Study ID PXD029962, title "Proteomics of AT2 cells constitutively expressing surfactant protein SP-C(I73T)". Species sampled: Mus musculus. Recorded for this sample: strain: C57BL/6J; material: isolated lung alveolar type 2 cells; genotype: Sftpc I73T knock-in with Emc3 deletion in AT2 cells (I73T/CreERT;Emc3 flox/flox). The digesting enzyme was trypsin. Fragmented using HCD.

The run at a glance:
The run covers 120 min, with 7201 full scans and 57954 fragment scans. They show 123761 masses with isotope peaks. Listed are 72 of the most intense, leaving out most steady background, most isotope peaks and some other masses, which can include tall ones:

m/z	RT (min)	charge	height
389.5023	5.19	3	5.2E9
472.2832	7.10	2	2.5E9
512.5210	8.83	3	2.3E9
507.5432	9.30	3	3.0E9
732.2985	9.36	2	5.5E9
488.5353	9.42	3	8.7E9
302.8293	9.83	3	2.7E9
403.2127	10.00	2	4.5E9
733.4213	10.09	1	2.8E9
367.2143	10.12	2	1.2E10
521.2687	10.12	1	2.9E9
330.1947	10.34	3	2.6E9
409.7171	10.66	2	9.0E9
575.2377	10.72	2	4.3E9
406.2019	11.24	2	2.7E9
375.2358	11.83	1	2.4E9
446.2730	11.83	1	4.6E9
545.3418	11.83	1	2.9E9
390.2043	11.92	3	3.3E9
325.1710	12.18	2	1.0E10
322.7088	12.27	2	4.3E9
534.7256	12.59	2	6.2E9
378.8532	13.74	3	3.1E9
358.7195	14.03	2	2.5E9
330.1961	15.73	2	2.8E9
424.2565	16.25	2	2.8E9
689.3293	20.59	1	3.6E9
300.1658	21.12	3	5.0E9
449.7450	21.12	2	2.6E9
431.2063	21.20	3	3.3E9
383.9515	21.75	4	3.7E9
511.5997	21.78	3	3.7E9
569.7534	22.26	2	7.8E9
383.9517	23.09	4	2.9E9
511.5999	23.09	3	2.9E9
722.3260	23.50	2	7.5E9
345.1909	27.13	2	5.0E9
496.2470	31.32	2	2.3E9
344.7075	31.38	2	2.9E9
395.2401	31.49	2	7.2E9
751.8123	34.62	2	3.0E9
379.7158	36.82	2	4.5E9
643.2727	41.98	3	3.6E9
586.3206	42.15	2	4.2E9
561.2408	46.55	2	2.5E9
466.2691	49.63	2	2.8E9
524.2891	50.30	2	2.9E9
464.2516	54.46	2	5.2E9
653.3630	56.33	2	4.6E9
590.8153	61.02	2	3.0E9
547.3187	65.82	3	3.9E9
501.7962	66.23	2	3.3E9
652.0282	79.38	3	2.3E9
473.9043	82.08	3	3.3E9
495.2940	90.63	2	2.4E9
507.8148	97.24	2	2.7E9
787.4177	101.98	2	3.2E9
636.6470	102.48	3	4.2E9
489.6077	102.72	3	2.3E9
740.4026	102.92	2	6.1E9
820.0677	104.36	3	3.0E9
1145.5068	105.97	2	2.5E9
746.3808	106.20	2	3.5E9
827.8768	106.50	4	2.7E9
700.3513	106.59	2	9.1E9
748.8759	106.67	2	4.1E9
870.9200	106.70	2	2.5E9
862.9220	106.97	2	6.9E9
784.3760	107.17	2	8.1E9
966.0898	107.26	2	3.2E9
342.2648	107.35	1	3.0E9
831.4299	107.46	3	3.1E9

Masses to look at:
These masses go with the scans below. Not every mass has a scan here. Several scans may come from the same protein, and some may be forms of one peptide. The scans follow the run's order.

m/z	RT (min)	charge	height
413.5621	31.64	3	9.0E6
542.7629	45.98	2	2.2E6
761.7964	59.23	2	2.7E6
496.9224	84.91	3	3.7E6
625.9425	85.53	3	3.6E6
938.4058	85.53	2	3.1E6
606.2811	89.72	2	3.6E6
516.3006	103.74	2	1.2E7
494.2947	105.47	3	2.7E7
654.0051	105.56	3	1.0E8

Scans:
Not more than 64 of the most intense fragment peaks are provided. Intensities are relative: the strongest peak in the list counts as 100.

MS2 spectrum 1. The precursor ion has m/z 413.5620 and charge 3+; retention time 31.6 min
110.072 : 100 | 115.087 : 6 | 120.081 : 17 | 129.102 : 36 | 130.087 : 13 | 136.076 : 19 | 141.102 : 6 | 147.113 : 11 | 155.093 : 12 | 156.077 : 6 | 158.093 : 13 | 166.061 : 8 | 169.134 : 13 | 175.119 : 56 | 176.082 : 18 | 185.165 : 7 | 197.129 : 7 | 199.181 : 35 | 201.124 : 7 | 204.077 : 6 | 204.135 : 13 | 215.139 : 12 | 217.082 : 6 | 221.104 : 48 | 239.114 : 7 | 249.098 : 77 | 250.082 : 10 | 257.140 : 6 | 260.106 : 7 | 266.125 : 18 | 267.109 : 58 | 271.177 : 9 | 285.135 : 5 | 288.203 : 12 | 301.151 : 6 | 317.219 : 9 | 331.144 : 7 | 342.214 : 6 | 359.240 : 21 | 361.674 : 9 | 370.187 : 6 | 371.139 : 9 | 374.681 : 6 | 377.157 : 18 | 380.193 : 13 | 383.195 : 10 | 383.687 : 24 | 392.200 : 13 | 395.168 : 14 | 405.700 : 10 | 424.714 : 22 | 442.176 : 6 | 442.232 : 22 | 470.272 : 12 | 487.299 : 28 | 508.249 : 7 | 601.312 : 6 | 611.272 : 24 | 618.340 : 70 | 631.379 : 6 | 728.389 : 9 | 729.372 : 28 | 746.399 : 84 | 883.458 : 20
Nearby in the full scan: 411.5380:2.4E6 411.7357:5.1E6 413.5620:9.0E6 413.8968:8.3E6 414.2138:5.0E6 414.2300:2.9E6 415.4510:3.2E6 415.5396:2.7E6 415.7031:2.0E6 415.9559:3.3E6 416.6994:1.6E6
Likeliest peptide: IIEHQMQALR
Assignment confidence: secure, 99%
From: Acyl-coenzyme A oxidase-like protein (Acoxl, Q9DBS4)
Fragment assignments:
  110.072 Imm-H
  158.093 y1-NH3
  175.119 y1
  199.181 a2
  239.114 int. EH-CO
  249.098 int. EH-H2O
  260.106 int. QM
  266.125 int. HQ
  267.109 int. EH
  271.177 y2-NH3
  288.203 y2
  331.144 int. MQA
  342.214 y3-NH3
  359.240 y3
  377.157 int. EHQ-H2O
  380.193 int. IEH
  395.168 int. EHQ
  442.232 y7++
  470.272 y4-NH3
  487.299 y4
  508.249 int. IEHQ
  601.312 y5-NH3
  618.340 y5
  729.372 y6-NH3
  746.399 y6
  883.458 y7

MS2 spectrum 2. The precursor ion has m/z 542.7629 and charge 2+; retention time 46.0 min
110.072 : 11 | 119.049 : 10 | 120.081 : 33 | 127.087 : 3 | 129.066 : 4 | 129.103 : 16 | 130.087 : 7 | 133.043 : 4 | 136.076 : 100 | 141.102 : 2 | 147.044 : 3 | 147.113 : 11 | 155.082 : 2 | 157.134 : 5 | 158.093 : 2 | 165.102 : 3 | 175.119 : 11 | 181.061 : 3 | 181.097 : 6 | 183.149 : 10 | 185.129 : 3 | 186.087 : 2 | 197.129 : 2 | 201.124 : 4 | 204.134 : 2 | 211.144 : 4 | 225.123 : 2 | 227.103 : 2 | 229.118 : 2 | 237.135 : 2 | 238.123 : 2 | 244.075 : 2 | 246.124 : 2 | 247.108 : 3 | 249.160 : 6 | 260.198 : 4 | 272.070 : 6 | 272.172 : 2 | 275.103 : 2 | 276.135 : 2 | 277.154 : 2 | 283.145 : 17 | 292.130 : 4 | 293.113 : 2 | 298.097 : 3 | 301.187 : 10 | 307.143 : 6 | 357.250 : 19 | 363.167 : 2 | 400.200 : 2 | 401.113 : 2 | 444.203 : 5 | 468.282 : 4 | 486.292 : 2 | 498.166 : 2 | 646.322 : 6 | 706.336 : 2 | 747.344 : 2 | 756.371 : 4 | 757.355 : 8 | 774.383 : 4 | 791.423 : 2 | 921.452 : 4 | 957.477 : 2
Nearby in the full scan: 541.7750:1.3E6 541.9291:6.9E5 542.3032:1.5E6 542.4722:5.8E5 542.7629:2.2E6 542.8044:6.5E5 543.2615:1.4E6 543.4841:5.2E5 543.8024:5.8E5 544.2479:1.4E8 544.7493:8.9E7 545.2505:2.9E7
Likeliest peptide: YFQC(cam)EPLK
Assignment confidence: secure, 99%
From: CAP-Gly domain-containing linker protein 1 (Clip1, Q922J3)
Fragment assignments:
  120.081 Imm-F
  129.103 y1-H2O
  130.087 y1-NH3
  133.043 Imm-C(cam)
  136.076 Imm-Y
  147.113 y1
  183.149 int. PL-CO
  211.144 int. PL
  227.103 int. EP
  260.198 y2
  276.135 int. FQ
  283.145 a2
  357.250 y3
  468.282 y4-H2O
  486.292 y4
  646.322 y5
  756.371 y6-H2O
  757.355 y6-NH3
  774.383 y6
  921.452 y7

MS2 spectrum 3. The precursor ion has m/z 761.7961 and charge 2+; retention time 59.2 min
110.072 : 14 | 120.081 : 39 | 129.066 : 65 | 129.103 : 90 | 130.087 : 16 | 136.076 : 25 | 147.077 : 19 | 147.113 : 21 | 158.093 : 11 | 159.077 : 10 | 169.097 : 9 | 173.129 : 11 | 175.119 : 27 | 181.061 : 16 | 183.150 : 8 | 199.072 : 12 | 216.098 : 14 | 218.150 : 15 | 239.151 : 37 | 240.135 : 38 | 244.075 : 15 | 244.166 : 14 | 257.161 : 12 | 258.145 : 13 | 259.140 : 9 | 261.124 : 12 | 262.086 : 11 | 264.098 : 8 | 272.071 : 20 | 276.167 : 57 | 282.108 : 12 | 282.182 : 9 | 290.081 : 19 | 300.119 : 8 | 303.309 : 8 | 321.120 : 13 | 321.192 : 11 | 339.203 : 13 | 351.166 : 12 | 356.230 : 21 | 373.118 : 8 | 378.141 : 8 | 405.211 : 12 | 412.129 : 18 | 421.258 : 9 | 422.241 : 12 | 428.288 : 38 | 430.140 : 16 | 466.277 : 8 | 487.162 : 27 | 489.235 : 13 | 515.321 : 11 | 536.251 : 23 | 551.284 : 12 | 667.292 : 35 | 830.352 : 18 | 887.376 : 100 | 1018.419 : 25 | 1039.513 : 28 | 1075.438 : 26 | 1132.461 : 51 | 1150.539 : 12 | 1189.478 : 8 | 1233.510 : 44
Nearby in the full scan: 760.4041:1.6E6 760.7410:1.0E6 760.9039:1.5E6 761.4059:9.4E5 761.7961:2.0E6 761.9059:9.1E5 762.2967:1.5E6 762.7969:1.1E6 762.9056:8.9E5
Likeliest peptide: EC(cam)TGGMGYMMETR
Assignment confidence: secure, 99%
From: Acyl-coenzyme A oxidase-like protein (Acoxl, Q9DBS4)
Fragment assignments:
  136.076 Imm-Y
  158.093 y1-NH3
  159.077 int. TG
  175.119 y1
  216.098 int. TGG
  259.140 y2-NH3
  262.086 a2
  272.071 b2-H2O
  276.167 y2
  290.081 b2
  373.118 b3-H2O
  405.211 y3
  430.140 b4-H2O
  487.162 b5-H2O
  536.251 y4
  667.292 y5
  830.352 y6
  887.376 y7
  1018.419 y8
  1075.438 y9
  1132.461 y10
  1233.510 y11

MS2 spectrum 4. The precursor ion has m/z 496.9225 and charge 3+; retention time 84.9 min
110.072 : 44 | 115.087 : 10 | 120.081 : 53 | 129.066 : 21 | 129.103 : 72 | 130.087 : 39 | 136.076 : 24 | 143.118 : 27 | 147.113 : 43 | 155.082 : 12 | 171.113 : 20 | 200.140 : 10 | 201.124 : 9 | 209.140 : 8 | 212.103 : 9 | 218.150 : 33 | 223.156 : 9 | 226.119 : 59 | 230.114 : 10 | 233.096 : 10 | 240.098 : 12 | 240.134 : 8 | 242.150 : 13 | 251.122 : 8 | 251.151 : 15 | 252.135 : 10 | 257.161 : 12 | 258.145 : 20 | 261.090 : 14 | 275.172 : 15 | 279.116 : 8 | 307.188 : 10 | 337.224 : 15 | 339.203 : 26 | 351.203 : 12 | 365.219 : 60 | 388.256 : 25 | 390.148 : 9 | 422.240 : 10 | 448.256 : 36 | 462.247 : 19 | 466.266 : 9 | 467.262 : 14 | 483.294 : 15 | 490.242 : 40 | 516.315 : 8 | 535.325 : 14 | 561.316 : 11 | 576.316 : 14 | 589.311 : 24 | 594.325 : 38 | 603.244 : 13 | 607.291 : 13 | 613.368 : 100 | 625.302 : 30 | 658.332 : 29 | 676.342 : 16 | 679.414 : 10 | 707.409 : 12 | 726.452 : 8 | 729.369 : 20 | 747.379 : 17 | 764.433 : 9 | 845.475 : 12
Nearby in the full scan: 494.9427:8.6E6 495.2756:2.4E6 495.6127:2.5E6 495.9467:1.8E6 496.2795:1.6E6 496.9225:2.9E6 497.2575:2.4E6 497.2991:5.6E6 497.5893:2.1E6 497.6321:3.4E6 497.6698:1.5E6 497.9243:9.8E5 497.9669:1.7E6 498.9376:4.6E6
Likeliest peptide: EQLHVSAVEMFAK
Assignment confidence: probable, 90%
From: Tetratricopeptide repeat protein 38 (Ttc38, A3KMP2)
Fragment assignments:
  110.072 Imm-H
  120.081 Imm-F
  129.103 y1-H2O
  130.087 y1-NH3
  147.113 y1
  200.140 y2-H2O
  201.124 y2-NH3
  218.150 y2
  230.114 a2
  240.098 b2-H2O
  240.134 int. VSA-H2O
  258.145 int. VSA
  365.219 y3
  490.242 b4-H2O
  589.311 b5-H2O
  607.291 y5-H2O
  625.302 y5
  676.342 b6-H2O
  747.379 b7-H2O

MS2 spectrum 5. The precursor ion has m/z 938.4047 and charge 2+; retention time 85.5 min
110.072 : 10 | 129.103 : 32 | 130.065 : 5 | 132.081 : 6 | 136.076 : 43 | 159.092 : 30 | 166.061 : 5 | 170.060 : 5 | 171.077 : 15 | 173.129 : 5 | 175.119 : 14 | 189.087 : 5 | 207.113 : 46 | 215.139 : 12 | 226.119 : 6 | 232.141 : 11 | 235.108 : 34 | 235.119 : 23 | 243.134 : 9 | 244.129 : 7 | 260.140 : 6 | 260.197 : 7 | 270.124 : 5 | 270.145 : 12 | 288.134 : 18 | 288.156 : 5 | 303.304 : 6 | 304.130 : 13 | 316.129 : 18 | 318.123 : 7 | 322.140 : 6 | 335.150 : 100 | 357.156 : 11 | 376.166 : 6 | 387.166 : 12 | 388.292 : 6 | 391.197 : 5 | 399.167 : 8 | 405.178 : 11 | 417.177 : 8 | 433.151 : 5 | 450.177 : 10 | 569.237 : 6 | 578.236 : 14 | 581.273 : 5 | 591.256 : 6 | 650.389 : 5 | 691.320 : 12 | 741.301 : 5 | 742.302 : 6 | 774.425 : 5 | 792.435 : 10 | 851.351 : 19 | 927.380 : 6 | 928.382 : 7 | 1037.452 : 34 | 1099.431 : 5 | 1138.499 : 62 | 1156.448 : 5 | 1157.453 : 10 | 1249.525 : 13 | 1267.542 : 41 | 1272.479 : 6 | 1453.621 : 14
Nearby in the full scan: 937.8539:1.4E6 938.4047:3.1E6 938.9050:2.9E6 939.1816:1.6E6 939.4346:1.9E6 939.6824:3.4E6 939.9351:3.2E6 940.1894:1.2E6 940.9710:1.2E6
Likeliest peptide: AYSTWETVSC(cam)LQDC(cam)R
Assignment confidence: secure, 99%
From: Acyl-coenzyme A oxidase-like protein (Acoxl, Q9DBS4)
Fragment assignments:
  136.076 Imm-Y
  159.092 Imm-W
  171.077 int. ST-H2O
  175.119 y1
  189.087 int. ST
  207.113 a2
  235.108 b2
  260.140 int. TW-CO
  270.124 int. TW-H2O
  270.145 int. TVS-H2O
  288.134 int. TW
  288.156 int. TVS
  304.130 b3-H2O
  316.129 int. WE
  318.123 y2-NH3
  322.140 b3
  335.150 y2
  399.167 int. TWE-H2O
  405.178 b4-H2O
  417.177 int. TWE
  433.151 y3-NH3
  450.177 y3
  578.236 y4
  591.256 b5-H2O
  691.320 y5
  851.351 y6
  1037.452 y8
  1138.499 y9
  1249.525 y10-H2O
  1267.542 y10
  1453.621 y11

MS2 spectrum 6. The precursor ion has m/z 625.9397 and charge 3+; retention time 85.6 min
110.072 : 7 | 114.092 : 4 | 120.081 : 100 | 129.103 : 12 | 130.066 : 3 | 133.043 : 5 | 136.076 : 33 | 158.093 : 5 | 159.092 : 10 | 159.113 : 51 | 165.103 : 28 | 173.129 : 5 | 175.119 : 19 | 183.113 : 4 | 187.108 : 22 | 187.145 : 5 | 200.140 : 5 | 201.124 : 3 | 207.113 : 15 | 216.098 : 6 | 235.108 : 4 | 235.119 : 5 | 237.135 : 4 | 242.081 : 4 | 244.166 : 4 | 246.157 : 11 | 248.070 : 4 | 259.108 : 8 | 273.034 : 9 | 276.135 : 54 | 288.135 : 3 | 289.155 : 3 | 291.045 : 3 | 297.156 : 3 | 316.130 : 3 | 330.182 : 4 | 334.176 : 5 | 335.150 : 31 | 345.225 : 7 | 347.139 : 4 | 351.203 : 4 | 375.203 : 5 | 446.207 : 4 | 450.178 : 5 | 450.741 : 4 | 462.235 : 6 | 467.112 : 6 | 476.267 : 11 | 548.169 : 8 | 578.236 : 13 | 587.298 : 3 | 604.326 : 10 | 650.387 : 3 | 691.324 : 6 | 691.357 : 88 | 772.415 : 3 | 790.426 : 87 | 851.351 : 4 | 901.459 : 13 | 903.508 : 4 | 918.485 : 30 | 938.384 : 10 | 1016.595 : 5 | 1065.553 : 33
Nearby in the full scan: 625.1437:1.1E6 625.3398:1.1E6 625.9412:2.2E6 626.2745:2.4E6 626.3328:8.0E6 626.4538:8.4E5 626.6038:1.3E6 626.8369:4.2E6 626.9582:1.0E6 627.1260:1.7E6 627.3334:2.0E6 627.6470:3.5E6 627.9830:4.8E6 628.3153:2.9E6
The same neutral mass as scan 5, in a different charge state and at about the same time. Shared peaks include scan 5's b2, y1, y2, y3, y4, y5 and y6.
Likeliest peptide: AYSTWETVSC(cam)LQDC(cam)R
Assignment confidence: secure, 99%
From: Acyl-coenzyme A oxidase-like protein (Acoxl, Q9DBS4)
Fragment assignments:
  133.043 Imm-C(cam)
  136.076 Imm-Y
  158.093 y1-NH3
  159.092 Imm-W
  175.119 y1
  207.113 a2
  235.108 b2
  335.150 y2
  450.178 y3
  578.236 y4
  691.324 y5
  851.351 y6
  938.384 y7
Another precursor seems to contribute: SVFQVSQMVAR [z=2] - b2 187.108, y2 246.157, b3 334.176, y3 345.225, b4 462.235, y4 476.267, y5 604.326, y6 691.357, y7 790.426, y8 918.485, y9 1065.553

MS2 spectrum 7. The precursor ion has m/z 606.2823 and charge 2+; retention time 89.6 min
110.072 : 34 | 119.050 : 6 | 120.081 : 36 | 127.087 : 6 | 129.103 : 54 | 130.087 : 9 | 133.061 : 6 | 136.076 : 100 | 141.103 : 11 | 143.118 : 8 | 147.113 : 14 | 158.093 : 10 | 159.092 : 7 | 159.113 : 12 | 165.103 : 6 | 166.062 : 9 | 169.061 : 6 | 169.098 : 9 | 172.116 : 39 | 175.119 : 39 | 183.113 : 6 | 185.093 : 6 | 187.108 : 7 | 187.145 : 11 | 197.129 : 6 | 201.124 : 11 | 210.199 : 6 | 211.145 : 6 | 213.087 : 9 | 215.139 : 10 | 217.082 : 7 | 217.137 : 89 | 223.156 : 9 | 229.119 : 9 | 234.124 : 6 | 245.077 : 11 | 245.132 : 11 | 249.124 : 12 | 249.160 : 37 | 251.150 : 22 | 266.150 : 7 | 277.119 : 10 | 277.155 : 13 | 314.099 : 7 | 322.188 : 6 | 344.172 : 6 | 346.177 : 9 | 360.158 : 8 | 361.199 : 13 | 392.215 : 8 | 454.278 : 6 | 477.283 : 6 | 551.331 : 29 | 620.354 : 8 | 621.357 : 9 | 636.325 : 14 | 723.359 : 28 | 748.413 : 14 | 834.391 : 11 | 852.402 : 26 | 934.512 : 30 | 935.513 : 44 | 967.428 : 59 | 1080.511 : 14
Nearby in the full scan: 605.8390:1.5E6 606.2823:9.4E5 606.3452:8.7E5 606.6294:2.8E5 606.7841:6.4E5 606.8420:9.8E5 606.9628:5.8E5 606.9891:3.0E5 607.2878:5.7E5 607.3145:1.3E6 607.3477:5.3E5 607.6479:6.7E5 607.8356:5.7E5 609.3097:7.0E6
Likeliest peptide: MLDESFQWR
Assignment confidence: secure, 99%
From: Motile sperm domain-containing protein 2 (Mospd2, Q9CWP6)
Fragment assignments:
  120.081 Imm-F
  158.093 y1-NH3
  159.092 Imm-W
  175.119 y1
  217.137 a2
  245.132 b2
  344.172 y2-NH3
  360.158 b3
  361.199 y2
  636.325 y4
  723.359 y5
  834.391 y6-H2O
  852.402 y6
  967.428 y7
  1080.511 y8

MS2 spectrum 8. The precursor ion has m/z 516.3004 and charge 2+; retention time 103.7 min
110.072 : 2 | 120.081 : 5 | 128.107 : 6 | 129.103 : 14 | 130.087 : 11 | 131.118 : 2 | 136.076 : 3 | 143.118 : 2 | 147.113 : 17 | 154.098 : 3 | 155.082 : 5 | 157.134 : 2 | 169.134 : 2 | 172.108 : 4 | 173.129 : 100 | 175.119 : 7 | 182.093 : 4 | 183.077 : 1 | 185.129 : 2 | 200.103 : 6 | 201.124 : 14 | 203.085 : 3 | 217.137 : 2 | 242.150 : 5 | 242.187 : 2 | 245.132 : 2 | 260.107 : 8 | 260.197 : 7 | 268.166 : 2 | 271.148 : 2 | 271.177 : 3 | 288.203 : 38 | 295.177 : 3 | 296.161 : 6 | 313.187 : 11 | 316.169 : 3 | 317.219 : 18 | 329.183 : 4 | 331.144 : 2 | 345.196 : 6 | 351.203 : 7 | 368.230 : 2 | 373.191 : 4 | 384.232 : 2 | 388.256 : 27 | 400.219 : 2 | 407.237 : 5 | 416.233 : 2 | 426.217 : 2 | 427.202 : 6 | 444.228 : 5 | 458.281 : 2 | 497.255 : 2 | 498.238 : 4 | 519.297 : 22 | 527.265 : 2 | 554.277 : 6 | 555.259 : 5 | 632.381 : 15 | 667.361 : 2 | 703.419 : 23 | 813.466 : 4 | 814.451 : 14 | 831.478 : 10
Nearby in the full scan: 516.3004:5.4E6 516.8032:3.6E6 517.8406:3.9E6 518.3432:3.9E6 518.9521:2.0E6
Likeliest peptide: SLQALMAGLK
Assignment confidence: secure, 99%
From: Acyl-coenzyme A oxidase-like protein (Acoxl, Q9DBS4)
Fragment assignments:
  129.103 y1-H2O
  130.087 y1-NH3
  147.113 y1
  157.134 int. AL-CO
  172.108 int. QA-CO
  173.129 a2
  185.129 int. AL
  200.103 int. QA
  201.124 b2
  203.085 int. MA
  217.137 int. LM-CO
  242.150 int. LQ
  242.187 y2-H2O
  245.132 int. LM
  260.107 int. MAG
  260.197 y2
  313.187 int. LQA
  316.169 int. ALM
  317.219 y3
  329.183 b3
  373.191 int. LMAG
  388.256 y4
  400.219 b4
  444.228 int. QALM
  519.297 y5
  632.381 y6
  703.419 y7
  814.451 y8-NH3
  831.478 y8

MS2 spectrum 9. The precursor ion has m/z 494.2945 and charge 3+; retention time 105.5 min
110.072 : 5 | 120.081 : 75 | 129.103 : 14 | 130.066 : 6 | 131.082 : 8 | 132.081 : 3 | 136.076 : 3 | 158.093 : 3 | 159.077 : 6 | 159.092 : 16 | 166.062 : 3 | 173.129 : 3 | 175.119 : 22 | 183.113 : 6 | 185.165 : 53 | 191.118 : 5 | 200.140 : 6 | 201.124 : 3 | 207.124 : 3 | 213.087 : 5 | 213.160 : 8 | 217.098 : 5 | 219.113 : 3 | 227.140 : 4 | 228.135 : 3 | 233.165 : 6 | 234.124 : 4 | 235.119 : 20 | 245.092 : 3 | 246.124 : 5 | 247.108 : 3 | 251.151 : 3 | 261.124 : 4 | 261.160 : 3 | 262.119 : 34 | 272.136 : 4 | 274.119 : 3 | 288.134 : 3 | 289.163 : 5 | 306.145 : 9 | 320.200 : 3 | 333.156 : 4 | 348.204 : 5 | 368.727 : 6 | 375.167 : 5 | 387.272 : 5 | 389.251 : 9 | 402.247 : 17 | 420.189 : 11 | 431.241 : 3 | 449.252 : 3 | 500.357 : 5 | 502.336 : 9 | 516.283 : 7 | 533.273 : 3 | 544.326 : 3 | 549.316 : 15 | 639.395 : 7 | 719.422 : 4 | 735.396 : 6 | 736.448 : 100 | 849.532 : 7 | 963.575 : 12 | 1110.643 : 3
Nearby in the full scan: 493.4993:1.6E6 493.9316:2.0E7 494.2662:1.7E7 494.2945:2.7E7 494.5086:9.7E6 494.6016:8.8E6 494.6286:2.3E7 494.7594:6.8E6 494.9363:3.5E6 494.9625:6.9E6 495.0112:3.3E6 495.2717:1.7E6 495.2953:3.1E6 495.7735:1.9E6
Likeliest peptide: VISAFNIPHITIR
Assignment confidence: secure, 99%
From: Acyl-coenzyme A oxidase-like protein (Acoxl, Q9DBS4)
Fragment assignments:
  110.072 Imm-H
  120.081 Imm-F
  131.082 int. SA-CO
  158.093 y1-NH3
  159.077 int. SA
  173.129 int. IS-CO
  175.119 y1
  183.113 int. IS-H2O
  185.165 a2
  191.118 int. AF-CO
  200.140 int. NI-CO
  201.124 int. IS
  207.124 int. PH-CO
  213.160 b2
  219.113 int. AF
  228.135 int. NI
  234.124 int. FN-CO
  235.119 int. PH
  251.151 int. HI
  262.119 int. FN
  288.134 int. SAF-H2O
  306.145 int. SAF
  320.200 y5++
  333.156 int. AFN
  348.204 int. IPH
  368.727 y6++
  389.251 y3
  420.189 int. SAFN
  449.252 int. PHIT
  502.336 y4
  639.395 y5
  719.422 y6-NH3
  736.448 y6
  849.532 y7
  963.575 y8
  1110.643 y9

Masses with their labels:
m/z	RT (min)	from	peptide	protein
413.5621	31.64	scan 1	IIEHQMQALR	Acoxl
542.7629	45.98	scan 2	YFQC(cam)EPLK	Clip1
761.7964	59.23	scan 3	EC(cam)TGGMGYMMETR	Acoxl
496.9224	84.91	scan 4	EQLHVSAVEMFAK	Ttc38
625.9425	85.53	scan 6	AYSTWETVSC(cam)LQDC(cam)R	Acoxl
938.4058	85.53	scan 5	AYSTWETVSC(cam)LQDC(cam)R	Acoxl
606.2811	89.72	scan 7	MLDESFQWR	Mospd2
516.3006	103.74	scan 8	SLQALMAGLK	Acoxl
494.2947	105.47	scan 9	VISAFNIPHITIR	Acoxl
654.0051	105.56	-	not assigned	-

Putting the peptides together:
- Scans 1, 3, 5, 6, 8 and 9: 5 peptides of Acyl-coenzyme A oxidase-like protein (Acoxl, Q9DBS4). These scans cover residues 303-312, 349-386 and 585-597 of its 632 residues.